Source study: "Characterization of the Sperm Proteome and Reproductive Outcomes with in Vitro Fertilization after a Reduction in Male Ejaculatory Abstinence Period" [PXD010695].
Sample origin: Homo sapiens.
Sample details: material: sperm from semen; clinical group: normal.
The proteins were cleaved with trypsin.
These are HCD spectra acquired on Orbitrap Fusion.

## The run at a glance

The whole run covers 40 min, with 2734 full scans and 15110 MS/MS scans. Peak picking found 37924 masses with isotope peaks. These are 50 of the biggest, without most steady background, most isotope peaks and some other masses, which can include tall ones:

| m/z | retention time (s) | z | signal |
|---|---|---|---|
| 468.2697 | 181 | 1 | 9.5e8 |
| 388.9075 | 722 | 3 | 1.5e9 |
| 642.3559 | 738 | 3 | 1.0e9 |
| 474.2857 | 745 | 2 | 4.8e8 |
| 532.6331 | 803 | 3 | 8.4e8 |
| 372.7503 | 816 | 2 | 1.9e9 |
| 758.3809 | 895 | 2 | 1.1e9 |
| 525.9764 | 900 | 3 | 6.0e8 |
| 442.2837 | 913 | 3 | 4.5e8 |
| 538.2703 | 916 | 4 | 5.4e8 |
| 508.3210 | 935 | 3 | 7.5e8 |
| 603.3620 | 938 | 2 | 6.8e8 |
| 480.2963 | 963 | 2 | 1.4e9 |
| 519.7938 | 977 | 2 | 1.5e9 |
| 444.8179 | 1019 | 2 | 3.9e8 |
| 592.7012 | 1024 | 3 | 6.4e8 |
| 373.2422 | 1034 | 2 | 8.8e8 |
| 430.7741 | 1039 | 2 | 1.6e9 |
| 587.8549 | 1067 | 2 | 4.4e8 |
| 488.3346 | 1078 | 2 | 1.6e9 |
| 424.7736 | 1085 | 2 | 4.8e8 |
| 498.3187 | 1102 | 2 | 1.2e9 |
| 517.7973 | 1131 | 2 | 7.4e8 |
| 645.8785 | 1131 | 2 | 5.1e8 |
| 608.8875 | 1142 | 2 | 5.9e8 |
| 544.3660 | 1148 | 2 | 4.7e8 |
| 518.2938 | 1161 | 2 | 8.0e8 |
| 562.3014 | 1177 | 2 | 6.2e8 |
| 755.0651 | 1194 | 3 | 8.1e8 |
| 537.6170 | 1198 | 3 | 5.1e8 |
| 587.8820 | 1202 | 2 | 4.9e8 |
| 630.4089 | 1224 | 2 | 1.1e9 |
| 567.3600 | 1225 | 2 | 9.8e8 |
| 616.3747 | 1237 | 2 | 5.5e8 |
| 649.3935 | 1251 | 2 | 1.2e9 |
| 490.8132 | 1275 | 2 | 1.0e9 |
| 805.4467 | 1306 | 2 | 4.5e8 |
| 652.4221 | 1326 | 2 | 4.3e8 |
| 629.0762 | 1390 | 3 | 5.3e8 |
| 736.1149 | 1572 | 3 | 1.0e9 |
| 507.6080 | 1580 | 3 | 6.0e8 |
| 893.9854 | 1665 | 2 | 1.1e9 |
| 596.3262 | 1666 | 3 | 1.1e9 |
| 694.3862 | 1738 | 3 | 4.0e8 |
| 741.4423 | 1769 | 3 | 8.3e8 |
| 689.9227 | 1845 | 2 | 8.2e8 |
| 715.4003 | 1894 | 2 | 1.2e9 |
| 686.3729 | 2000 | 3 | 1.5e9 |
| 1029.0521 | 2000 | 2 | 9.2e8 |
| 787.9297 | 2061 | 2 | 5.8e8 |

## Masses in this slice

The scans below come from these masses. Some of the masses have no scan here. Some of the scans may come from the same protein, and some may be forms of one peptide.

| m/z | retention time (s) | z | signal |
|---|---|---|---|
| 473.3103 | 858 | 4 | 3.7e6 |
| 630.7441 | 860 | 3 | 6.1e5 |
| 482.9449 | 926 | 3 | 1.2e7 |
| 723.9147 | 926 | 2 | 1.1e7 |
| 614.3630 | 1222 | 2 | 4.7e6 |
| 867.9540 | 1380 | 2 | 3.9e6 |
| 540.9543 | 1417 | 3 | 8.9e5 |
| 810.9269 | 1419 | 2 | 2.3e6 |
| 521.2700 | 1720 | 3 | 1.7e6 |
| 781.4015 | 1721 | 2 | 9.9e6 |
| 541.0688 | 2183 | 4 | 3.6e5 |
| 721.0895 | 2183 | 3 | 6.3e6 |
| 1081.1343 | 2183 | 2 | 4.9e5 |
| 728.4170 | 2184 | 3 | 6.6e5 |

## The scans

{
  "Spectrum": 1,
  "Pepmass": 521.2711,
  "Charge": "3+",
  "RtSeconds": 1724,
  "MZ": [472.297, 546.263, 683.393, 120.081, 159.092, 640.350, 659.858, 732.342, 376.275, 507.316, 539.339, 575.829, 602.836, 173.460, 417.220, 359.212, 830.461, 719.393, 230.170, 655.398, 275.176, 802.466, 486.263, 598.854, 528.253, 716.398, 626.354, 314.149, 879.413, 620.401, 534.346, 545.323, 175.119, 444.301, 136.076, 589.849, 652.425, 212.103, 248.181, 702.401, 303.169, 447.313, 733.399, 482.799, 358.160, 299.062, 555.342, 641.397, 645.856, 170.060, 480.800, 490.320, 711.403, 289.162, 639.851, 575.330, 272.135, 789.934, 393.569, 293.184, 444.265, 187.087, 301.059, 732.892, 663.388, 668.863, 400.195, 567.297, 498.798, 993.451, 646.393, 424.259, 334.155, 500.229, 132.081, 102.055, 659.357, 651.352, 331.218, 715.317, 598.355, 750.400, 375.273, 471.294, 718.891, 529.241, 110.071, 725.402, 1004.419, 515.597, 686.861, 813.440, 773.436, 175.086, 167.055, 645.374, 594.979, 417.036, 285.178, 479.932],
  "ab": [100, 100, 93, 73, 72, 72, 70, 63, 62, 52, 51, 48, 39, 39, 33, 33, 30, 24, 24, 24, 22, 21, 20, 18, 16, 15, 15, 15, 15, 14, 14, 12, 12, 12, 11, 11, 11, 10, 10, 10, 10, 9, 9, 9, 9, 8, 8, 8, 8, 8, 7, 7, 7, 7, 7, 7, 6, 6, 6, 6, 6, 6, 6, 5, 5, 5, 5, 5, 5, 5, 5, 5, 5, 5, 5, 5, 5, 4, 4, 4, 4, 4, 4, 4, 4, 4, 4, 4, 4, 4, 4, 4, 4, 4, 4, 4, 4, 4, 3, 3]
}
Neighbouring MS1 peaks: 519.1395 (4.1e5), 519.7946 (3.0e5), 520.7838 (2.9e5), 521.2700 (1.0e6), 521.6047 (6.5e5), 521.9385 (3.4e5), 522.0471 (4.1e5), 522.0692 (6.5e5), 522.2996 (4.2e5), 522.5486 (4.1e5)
Hits:
1. [+229.1629]-ELPNFWEQNR (99%)
Source protein: Carboxypeptidase D (CPD, O75976)
Fragment assignments:
- imm. E, 102.06
- imm. F, 120.08
- imm. W, 159.09
- y1+, 175.12
- int(PN), 212.10
- tag ion, 230.17
- y2-NH3+, 272.14
- y2+, 289.16
- a1+, 331.22
- int(FW), 334.16
- y5-NH3++, 358.16
- b1+, 359.21
- y3-NH3+, 400.20
- y3+, 417.22
- a2+, 444.30
- b2+, 472.30
- precursor-NH3+++, 515.60
- y4-H2O+, 528.25
- y4-NH3+, 529.24
- y4+, 546.26
- a4+, 655.40
- b4+, 683.39
- y5-NH3+, 715.32
- y5+, 732.34
- a5+, 802.47
- b5-NH3+, 813.44
- b5+, 830.46
- y6+, 879.41
- y7+, 993.45

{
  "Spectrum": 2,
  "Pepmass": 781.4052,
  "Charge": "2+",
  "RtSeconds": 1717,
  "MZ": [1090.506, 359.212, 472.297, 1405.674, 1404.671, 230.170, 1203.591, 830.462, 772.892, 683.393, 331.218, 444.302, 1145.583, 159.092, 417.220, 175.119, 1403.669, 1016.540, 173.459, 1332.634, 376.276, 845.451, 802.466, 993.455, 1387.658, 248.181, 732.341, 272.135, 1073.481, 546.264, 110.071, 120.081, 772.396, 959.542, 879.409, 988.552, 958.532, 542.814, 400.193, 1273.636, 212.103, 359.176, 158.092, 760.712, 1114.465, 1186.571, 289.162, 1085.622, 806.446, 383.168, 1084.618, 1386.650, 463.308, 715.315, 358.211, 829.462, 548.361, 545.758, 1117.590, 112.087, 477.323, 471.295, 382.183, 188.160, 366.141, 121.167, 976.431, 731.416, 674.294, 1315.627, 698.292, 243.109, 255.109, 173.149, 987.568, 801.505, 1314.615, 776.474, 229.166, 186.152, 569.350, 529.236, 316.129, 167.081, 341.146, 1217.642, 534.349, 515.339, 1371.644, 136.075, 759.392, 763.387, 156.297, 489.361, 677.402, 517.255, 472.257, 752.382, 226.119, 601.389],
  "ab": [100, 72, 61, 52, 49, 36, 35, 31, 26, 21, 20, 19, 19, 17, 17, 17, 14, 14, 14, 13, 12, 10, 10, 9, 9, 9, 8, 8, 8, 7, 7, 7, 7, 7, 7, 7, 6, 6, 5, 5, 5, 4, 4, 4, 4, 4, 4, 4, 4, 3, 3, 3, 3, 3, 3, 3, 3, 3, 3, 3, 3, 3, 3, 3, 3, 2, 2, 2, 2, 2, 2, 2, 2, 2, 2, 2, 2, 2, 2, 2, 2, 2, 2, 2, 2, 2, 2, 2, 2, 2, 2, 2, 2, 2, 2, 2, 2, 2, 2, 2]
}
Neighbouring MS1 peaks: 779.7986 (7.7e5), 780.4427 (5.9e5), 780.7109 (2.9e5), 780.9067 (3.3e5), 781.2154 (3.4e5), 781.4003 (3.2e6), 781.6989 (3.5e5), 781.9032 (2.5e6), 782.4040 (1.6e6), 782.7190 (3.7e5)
The same neutral mass as scan 1, in a different charge state and at about the same time. Shared peaks include that scan's b5+, y1+, y2+, y3+, y4+, y5+, y6+ and y7+.
Hits:
1. [+229.1629]-ELPNFWEQNR (99%)
Source protein: Carboxypeptidase D (CPD, O75976)
Fragment assignments:
- imm. R-NH3, 112.09
- imm. F, 120.08
- y1-NH3+, 158.09
- imm. W, 159.09
- y1+, 175.12
- int(PN), 212.10
- tag ion, 230.17
- int(QN), 243.11
- y2-NH3+, 272.14
- y2+, 289.16
- int(WE), 316.13
- a1+, 331.22
- b1+, 359.21
- y3-NH3+, 400.19
- y3+, 417.22
- a2+, 444.30
- int(LPNF), 472.26
- b2+, 472.30
- y4-NH3+, 529.24
- y8++, 545.76
- y4+, 546.26
- b3+, 569.35
- int(PNFWE), 674.29
- b4+, 683.39
- y5-NH3+, 715.32
- y5+, 732.34
- precursor-H2O++, 772.40
- precursor-NH3++, 772.89
- a5+, 802.47
- b5+, 830.46
- y6+, 879.41
- y7-NH3+, 976.43
- a6+, 988.55
- y7+, 993.46
- b6+, 1016.54
- y8-NH3+, 1073.48
- y8+, 1090.51
- a7+, 1117.59
- b7+, 1145.58
- y9-NH3+, 1186.57
- y9+, 1203.59
- b8+, 1273.64

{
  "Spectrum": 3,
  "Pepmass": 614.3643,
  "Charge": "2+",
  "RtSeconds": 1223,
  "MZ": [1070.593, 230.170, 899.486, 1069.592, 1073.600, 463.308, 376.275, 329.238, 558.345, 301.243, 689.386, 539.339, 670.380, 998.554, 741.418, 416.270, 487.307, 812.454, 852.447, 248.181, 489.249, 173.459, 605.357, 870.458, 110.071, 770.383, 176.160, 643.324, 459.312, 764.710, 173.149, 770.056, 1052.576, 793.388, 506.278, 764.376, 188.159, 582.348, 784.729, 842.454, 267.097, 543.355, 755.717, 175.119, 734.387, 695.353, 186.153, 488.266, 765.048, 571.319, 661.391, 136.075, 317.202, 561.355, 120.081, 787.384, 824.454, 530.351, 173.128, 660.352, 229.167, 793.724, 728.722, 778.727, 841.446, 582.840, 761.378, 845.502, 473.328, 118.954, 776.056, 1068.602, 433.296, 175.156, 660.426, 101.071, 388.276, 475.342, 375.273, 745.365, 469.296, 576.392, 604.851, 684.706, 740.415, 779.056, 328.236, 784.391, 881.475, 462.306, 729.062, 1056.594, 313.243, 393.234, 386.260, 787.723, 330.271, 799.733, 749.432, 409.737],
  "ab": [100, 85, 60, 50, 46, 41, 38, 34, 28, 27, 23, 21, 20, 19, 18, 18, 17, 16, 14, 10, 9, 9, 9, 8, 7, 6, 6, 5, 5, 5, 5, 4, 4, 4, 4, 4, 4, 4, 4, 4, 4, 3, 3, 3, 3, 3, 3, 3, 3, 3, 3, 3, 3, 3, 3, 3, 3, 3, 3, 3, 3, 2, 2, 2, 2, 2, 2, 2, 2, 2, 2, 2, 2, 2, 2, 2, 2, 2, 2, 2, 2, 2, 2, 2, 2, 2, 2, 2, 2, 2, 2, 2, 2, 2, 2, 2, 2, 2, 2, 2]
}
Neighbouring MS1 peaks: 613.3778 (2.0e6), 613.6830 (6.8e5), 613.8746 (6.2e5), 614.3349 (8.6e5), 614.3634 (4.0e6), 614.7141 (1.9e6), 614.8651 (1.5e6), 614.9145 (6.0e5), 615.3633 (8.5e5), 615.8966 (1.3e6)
Hits:
1. [+229.1629]-VSAAMYK[+229.1629] (99%)
Source protein: Cytoplasmic FMR1-interacting protein 1 (CYFIP1, Q7L576)
Fragment assignments:
- imm. Y, 136.08
- tag ion, 230.17
- a1+, 301.24
- b1+, 329.24
- y1+, 376.28
- a2+, 388.28
- b2+, 416.27
- a3+, 459.31
- b3-H2O+, 469.30
- b3+, 487.31
- a4+, 530.35
- y2+, 539.34
- b4+, 558.35
- precursor-H2O++, 605.36
- a5+, 661.39
- y3+, 670.38
- b5+, 689.39
- y4+, 741.42
- y5+, 812.45
- a6+, 824.45
- b6+, 852.45
- y6-H2O+, 881.48
- y6+, 899.49

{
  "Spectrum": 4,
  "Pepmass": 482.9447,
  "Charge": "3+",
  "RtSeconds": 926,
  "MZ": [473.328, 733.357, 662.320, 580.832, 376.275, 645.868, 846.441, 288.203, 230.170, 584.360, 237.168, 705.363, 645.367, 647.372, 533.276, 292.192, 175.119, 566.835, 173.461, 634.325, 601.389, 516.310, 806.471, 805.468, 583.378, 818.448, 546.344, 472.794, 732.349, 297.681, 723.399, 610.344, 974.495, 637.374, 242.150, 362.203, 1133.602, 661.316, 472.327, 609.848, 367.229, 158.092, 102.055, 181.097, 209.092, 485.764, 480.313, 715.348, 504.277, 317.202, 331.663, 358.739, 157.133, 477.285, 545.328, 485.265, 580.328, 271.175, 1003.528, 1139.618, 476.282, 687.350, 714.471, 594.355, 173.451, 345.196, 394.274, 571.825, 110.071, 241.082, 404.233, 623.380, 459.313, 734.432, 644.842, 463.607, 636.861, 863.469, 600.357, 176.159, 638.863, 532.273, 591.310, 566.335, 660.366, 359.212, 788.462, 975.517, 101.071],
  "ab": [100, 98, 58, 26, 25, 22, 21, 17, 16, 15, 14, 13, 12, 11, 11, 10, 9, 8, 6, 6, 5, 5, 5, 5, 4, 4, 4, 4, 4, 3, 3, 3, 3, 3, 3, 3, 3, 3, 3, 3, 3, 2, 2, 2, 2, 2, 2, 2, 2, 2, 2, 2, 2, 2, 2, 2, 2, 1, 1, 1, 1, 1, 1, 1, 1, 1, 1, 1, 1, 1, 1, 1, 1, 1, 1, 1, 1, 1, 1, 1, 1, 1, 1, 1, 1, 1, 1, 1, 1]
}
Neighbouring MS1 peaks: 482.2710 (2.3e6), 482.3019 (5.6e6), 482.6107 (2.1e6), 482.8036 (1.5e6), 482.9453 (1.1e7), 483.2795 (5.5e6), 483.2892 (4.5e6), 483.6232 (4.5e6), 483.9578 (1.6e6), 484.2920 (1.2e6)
Hits:
1. [+229.1629]-SSEEAIQPK[+229.1629] (99%)
Source protein: Thioredoxin domain-containing protein 2 (TXNDC2, Q86VQ3)
Fragment assignments:
- imm. Q, 101.07
- imm. E, 102.06
- tag ion, 230.17
- y2++, 237.17
- int(IQ), 242.15
- b1+, 317.20
- y1+, 376.28
- b2+, 404.23
- y2+, 473.33
- b3+, 533.28
- y3-H2O+, 583.38
- y3-NH3+, 584.36
- y3+, 601.39
- a4+, 634.33
- b4+, 662.32
- a5+, 705.36
- y4+, 714.47
- b5-H2O+, 715.35
- b5+, 733.36
- a6+, 818.45
- b6+, 846.44
- b7+, 974.50

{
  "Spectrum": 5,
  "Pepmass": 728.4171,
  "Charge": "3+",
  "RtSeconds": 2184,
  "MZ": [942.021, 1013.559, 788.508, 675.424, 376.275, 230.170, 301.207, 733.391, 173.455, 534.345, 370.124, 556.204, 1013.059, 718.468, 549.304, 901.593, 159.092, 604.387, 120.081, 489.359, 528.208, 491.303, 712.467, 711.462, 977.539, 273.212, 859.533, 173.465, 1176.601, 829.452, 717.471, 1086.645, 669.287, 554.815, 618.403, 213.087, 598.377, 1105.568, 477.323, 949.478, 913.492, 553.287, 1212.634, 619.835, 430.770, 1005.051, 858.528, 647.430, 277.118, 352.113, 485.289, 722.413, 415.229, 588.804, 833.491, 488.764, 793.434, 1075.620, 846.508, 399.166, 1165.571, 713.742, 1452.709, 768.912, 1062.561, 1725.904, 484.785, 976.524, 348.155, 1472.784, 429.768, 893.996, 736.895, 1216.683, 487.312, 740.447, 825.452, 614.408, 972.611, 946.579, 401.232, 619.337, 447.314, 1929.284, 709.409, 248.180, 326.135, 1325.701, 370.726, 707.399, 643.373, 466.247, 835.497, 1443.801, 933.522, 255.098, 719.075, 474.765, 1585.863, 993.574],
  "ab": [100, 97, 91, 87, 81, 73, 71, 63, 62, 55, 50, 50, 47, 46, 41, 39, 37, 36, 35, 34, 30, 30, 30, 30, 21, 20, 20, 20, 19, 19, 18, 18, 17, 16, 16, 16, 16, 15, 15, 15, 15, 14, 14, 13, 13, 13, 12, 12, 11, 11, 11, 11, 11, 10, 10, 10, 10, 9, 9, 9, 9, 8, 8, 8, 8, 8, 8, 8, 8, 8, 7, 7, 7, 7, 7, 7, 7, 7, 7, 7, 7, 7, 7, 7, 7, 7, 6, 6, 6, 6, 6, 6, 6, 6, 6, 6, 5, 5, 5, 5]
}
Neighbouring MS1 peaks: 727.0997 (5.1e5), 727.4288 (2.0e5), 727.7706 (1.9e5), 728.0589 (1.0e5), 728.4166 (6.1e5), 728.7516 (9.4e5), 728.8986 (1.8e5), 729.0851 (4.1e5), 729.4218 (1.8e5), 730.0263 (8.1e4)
Hits:
1. [+229.1629]-APSIIFIDELDAIGTK[+229.1629] with a sodium ion in place of a proton (+21.982 Da); the site is not settled (90%)
Source protein: 26S proteasome regulatory subunit 6A (PSMC3, P17980)
Fragment assignments:
- imm. F, 120.08
- tag ion, 230.17
- a1+, 273.21
- b1+, 301.21
- y1+, 376.28
- y2+, 477.32
- b3+, 485.29
- y3+, 534.35
- y8++, 549.30
- b4+, 598.38
- y4+, 647.43
- b5+, 711.46
- y5+, 718.47
- precursor-H2O+++, 722.41
- y11++, 736.90
- y12++, 793.43
- y6+, 833.49
- b6+, 858.53
- y15++, 942.02
- y7+, 946.58
- b8+, 1086.65
- y9+, 1212.63
- y10+, 1325.70
- y11+, 1472.78
- y12+, 1585.86

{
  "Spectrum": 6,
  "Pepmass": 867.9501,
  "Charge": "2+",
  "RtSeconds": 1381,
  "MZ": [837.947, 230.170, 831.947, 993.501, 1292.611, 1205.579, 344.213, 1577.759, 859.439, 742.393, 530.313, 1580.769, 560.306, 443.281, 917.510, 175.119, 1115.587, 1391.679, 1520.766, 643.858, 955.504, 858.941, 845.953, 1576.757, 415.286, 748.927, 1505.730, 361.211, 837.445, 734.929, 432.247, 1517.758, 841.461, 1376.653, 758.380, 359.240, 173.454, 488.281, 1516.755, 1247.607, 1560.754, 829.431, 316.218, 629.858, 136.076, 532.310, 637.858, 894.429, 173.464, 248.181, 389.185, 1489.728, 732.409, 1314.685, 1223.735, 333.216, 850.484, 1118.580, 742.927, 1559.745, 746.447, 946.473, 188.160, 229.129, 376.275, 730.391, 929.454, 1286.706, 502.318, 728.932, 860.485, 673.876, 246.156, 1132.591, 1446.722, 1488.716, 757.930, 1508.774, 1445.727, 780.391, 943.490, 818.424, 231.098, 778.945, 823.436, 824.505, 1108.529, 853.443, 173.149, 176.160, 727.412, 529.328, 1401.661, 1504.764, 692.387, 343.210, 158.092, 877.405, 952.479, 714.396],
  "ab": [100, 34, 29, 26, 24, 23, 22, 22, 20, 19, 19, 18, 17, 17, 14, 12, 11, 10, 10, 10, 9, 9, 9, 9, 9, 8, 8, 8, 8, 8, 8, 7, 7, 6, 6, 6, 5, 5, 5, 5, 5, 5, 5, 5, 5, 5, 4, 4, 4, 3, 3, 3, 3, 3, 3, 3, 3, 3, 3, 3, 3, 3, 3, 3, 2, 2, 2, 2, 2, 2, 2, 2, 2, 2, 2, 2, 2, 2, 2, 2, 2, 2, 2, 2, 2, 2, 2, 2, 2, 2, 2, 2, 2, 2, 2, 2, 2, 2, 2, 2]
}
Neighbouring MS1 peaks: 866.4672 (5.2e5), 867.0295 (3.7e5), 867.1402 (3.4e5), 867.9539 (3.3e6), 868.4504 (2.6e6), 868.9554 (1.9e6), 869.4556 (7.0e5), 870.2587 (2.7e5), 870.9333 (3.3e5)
Hits:
1. [+229.1629]-NVSPDVNYEELAR (99%)
Source protein: 26S proteasome regulatory subunit 6A (PSMC3, P17980)
Fragment assignments:
- imm. Y, 136.08
- y1-NH3+, 158.09
- y1+, 175.12
- y2-NH3+, 229.13
- tag ion, 230.17
- y2+, 246.16
- a1+, 316.22
- b1+, 344.21
- y3+, 359.24
- a2+, 415.29
- b2+, 443.28
- y4+, 488.28
- a3+, 502.32
- b3+, 530.31
- a5+, 714.40
- b5+, 742.39
- y6+, 780.39
- b6+, 841.46
- precursor-H2O++, 858.94
- precursor-NH3++, 859.44
- y7-NH3+, 877.41
- y7+, 894.43
- b7+, 955.50
- y8+, 993.50
- y9+, 1108.53
- y10+, 1205.58
- b9+, 1247.61
- y11+, 1292.61
- b10+, 1376.65
- y12+, 1391.68
- b11+, 1489.73

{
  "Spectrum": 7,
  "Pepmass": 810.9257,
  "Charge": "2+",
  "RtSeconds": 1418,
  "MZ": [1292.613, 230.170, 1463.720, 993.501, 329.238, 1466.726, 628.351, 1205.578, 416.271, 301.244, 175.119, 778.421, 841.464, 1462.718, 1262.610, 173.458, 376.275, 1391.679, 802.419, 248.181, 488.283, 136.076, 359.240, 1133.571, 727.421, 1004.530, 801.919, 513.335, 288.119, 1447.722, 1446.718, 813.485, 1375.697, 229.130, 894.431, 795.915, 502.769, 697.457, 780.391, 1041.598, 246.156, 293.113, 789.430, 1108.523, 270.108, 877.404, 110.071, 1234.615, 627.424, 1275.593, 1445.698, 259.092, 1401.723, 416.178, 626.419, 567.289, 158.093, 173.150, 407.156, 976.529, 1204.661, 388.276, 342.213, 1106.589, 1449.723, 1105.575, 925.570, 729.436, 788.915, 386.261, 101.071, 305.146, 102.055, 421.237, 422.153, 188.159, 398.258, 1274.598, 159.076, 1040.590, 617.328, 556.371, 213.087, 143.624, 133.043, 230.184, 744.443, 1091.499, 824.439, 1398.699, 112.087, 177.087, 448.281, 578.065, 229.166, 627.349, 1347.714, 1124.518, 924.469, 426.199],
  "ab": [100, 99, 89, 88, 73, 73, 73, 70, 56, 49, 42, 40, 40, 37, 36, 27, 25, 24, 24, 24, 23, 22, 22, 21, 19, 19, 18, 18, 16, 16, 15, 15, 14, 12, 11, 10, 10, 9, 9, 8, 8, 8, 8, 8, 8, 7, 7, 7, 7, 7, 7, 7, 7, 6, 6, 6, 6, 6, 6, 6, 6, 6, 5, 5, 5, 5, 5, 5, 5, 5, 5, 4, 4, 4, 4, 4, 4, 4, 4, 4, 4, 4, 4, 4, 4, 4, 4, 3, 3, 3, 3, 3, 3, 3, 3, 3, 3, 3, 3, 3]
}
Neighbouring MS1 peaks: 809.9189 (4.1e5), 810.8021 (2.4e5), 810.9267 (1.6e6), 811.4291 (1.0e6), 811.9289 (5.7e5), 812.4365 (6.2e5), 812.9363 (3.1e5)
Relative to scan 6, this peptide measures about 114.05 Da lighter. The peaks in common include scan 6's y3+, y4+, y6+, y7+, y8+, y9+, y10+ and y11+. Shifted by that mass: that scan's b2+ to 329.24 (b1+ here), b3+ to 416.27 (b2+ here), b5+ to 628.35 (b4+ here), b6+ to 727.42 (b5+ here), b7+ to 841.46 (b6+ here).
Hits:
1. [+229.1629]-VSPDVNYEELAR (99%)
Source protein: 26S proteasome regulatory subunit 6A (PSMC3, P17980)
Fragment assignments:
- imm. E, 102.06
- imm. R-NH3, 112.09
- imm. Y, 136.08
- y1-NH3+, 158.09
- y1+, 175.12
- int(PD), 213.09
- y2-NH3+, 229.13
- tag ion, 230.17
- y2+, 246.16
- int(EE), 259.09
- int(YE), 293.11
- a1+, 301.24
- b1+, 329.24
- y3-NH3+, 342.21
- y3+, 359.24
- a2+, 388.28
- b2-H2O+, 398.26
- int(NYE), 407.16
- b2+, 416.27
- int(YEE), 422.15
- int(PDVN), 426.20
- y4+, 488.28
- y5+, 617.33
- b4+, 628.35
- b5+, 727.42
- y6+, 780.39
- precursor-H2O++, 801.92
- precursor-NH3++, 802.42
- b6-NH3+, 824.44
- b6+, 841.46
- y7-NH3+, 877.40
- y7+, 894.43
- a7+, 976.53
- y8+, 993.50
- b7+, 1004.53
- y9-NH3+, 1091.50
- a8+, 1105.58
- y9+, 1108.52
- b8+, 1133.57
- y10+, 1205.58
- a9+, 1234.62
- b9+, 1262.61
- y11-H2O+, 1274.60
- y11-NH3+, 1275.59
- y11+, 1292.61
- b10+, 1375.70

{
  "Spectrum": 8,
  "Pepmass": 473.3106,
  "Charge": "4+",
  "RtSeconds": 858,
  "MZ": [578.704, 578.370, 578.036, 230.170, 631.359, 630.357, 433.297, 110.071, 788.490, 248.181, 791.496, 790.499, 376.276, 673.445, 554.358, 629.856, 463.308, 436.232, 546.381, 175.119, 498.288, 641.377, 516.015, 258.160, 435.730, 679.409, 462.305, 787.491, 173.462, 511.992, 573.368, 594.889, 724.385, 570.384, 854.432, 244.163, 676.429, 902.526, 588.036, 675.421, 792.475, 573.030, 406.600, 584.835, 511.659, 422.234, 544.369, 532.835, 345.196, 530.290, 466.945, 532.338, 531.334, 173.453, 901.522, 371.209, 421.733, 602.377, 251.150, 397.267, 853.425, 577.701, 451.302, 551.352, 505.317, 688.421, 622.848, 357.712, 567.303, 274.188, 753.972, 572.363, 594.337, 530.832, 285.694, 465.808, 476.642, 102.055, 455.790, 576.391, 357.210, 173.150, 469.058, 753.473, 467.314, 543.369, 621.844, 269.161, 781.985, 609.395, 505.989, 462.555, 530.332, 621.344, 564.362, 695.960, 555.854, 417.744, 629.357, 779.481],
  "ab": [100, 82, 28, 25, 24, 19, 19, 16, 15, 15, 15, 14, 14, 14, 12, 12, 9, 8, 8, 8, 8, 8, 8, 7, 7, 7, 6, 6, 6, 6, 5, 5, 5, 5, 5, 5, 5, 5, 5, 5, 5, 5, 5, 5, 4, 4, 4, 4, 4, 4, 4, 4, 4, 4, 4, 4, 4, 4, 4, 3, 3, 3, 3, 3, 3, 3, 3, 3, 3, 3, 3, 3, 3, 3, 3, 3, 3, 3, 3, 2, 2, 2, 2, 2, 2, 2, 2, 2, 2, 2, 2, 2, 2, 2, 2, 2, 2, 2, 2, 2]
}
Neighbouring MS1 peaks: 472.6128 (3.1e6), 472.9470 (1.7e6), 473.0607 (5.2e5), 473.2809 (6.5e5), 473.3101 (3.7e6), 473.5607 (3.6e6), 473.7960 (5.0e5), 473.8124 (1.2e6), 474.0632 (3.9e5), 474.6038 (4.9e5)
Hits:
1. [+229.1629]-DK[+229.1629]TGK[+229.1629]PISK[+229.1629] (90%)
Source protein: Carboxypeptidase D (CPD, O75976)
Fragment assignments:
- tag ion, 230.17
- b1+, 345.20
- y1+, 376.28
- b5+++, 406.60
- y2+, 463.31
- precursor-NH3++++, 469.06
- b7+++, 476.64
- y8+++, 516.02
- y6++, 544.37
- y3+, 576.39
- y7++, 594.89
- b5++, 609.40
- y4+, 673.45

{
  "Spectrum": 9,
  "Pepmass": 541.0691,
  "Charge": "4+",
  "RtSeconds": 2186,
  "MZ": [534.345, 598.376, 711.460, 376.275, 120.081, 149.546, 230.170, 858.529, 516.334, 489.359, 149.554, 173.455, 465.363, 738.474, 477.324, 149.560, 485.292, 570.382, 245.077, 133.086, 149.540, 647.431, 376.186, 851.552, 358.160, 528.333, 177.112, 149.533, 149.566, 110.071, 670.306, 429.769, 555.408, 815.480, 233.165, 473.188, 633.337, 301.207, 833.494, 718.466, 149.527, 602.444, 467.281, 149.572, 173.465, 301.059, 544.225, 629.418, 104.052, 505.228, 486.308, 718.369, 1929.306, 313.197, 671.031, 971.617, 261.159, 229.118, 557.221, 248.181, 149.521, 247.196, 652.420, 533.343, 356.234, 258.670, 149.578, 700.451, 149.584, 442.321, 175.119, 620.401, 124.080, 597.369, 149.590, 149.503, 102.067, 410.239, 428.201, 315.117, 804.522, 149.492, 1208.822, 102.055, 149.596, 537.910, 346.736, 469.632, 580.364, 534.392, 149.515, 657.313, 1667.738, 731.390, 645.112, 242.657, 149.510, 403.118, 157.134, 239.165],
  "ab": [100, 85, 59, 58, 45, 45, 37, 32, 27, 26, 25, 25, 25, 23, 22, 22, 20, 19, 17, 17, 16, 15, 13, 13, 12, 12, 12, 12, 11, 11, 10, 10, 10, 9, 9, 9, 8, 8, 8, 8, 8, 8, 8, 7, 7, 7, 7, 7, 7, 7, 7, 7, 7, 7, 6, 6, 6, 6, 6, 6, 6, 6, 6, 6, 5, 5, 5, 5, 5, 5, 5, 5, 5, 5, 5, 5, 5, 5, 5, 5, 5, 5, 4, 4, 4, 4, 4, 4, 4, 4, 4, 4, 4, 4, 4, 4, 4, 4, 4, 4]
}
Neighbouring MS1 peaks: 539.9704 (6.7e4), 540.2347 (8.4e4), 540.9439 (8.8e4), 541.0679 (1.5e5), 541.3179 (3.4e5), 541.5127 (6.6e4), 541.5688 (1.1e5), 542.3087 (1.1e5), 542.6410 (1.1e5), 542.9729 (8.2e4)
Compared with scan 5, this peptide measures about 21.98 Da lighter. Shared peaks include that scan's b5+, b6+, y1+, y2+, y3+, y4+, y5+ and y6+.
Hits:
1. [+229.1629]-APSIIFIDELDAIGTK[+229.1629] (99%)
Source protein: 26S proteasome regulatory subunit 6A (PSMC3, P17980)
Fragment assignments:
- imm. E, 102.06
- imm. F, 120.08
- int(ID), 229.12
- tag ion, 230.17
- int(IF-CO), 233.17
- y2++, 239.17
- int(DE), 245.08
- y3-H2O++, 258.67
- int(IF), 261.16
- b1+, 301.21
- int(IDE), 358.16
- int(FID), 376.19
- y1+, 376.28
- b3-H2O+, 467.28
- int(DELD), 473.19
- y2+, 477.32
- b3+, 485.29
- int(FIDE), 505.23
- y3-H2O+, 516.33
- y3+, 534.35
- a4+, 570.38
- b4-H2O+, 580.36
- b4+, 598.38
- y4-H2O+, 629.42
- y4+, 647.43
- y5-H2O+, 700.45
- b5+, 711.46
- y5+, 718.47
- y6-H2O+, 815.48
- y6+, 833.49
- b6+, 858.53
- b7+, 971.62

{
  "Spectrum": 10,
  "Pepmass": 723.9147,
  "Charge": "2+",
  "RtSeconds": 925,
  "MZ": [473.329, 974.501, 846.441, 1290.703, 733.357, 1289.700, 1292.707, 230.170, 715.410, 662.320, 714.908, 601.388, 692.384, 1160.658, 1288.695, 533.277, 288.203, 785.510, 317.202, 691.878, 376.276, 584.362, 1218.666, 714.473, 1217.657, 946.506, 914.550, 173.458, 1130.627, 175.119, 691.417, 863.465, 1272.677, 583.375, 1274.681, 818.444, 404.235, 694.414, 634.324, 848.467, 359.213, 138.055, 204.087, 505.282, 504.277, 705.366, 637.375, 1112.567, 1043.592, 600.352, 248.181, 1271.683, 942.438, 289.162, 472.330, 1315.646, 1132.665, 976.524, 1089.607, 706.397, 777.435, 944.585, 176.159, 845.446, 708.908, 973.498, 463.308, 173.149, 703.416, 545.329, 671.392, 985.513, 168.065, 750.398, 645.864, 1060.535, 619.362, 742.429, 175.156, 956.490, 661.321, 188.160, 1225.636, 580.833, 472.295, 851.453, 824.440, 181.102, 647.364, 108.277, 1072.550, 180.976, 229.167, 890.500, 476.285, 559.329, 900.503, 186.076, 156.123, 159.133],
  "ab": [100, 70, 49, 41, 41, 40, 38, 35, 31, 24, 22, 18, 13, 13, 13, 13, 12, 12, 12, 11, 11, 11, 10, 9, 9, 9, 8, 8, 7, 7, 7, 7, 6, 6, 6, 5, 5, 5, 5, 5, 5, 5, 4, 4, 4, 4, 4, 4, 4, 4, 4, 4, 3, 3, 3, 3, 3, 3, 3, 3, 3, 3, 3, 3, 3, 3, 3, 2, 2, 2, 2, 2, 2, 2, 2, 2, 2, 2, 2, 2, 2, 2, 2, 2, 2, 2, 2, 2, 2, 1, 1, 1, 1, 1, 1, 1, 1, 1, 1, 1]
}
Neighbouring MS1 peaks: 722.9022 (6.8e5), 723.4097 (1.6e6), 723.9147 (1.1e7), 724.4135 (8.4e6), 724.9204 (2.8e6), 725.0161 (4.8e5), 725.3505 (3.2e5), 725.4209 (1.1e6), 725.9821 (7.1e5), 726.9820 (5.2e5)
The same neutral mass as scan 4, in a different charge state and at about the same time. Recurring here: scan 4's b4+, b5+, b6+, b7+, y1+, y2+, y3+ and y4+.
Hits:
1. [+229.1629]-SSEEAIQPK[+229.1629] (99%)
Source protein: Thioredoxin domain-containing protein 2 (TXNDC2, Q86VQ3)
Fragment assignments:
- tag ion, 230.17
- b1+, 317.20
- y1+, 376.28
- b2+, 404.24
- y2+, 473.33
- a3+, 505.28
- b3+, 533.28
- y3-H2O+, 583.38
- y3-NH3+, 584.36
- y3+, 601.39
- a4+, 634.32
- b4+, 662.32
- a5+, 705.37
- y4+, 714.47
- precursor-H2O++, 714.91
- precursor-H2O++ iso1, 715.41
- b5+, 733.36
- y5+, 785.51
- a6+, 818.44
- b6+, 846.44
- y6+, 914.55
- a7+, 946.51
- b7-H2O+, 956.49
- b7+, 974.50
- y7+, 1043.59
- y8+, 1130.63

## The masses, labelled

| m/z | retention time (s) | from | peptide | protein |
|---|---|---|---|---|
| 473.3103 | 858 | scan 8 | [+229.1629]-DK[+229.1629]TGK[+229.1629]PISK[+229.1629] | CPD |
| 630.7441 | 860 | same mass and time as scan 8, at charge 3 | [+229.1629]-DK[+229.1629]TGK[+229.1629]PISK[+229.1629] | CPD |
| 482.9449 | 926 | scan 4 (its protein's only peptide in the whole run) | [+229.1629]-SSEEAIQPK[+229.1629] | TXNDC2 (rests on one peptide) |
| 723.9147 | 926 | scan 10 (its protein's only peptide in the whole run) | [+229.1629]-SSEEAIQPK[+229.1629] | TXNDC2 (rests on one peptide) |
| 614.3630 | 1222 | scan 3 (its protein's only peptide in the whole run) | [+229.1629]-VSAAMYK[+229.1629] | CYFIP1 (rests on one peptide) |
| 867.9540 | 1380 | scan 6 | [+229.1629]-NVSPDVNYEELAR | PSMC3 |
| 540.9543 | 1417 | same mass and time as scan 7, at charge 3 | [+229.1629]-VSPDVNYEELAR | PSMC3 |
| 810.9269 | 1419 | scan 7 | [+229.1629]-VSPDVNYEELAR | PSMC3 |
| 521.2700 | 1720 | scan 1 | [+229.1629]-ELPNFWEQNR | CPD |
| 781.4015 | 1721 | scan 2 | [+229.1629]-ELPNFWEQNR | CPD |
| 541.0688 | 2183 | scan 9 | [+229.1629]-APSIIFIDELDAIGTK[+229.1629] | PSMC3 |
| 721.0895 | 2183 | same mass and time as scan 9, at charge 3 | [+229.1629]-APSIIFIDELDAIGTK[+229.1629] | PSMC3 |
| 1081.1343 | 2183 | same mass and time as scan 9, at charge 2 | [+229.1629]-APSIIFIDELDAIGTK[+229.1629] | PSMC3 |
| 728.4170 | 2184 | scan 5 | [+229.1629]-APSIIFIDELDAIGTK[+229.1629] with a sodium ion in place of a proton (+21.982 Da) (unlocalised) | PSMC3 |

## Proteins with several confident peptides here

- Scans 1, 2 and 8: 2 peptides of Carboxypeptidase D (CPD, O75976). These scans cover residues 773-782 and 1221-1229 of its 1380 residues.
- Scans 5, 6, 7 and 9: 3 peptides of 26S proteasome regulatory subunit 6A (PSMC3, P17980). These scans cover residues 279-294 and 374-386 of its 439 residues.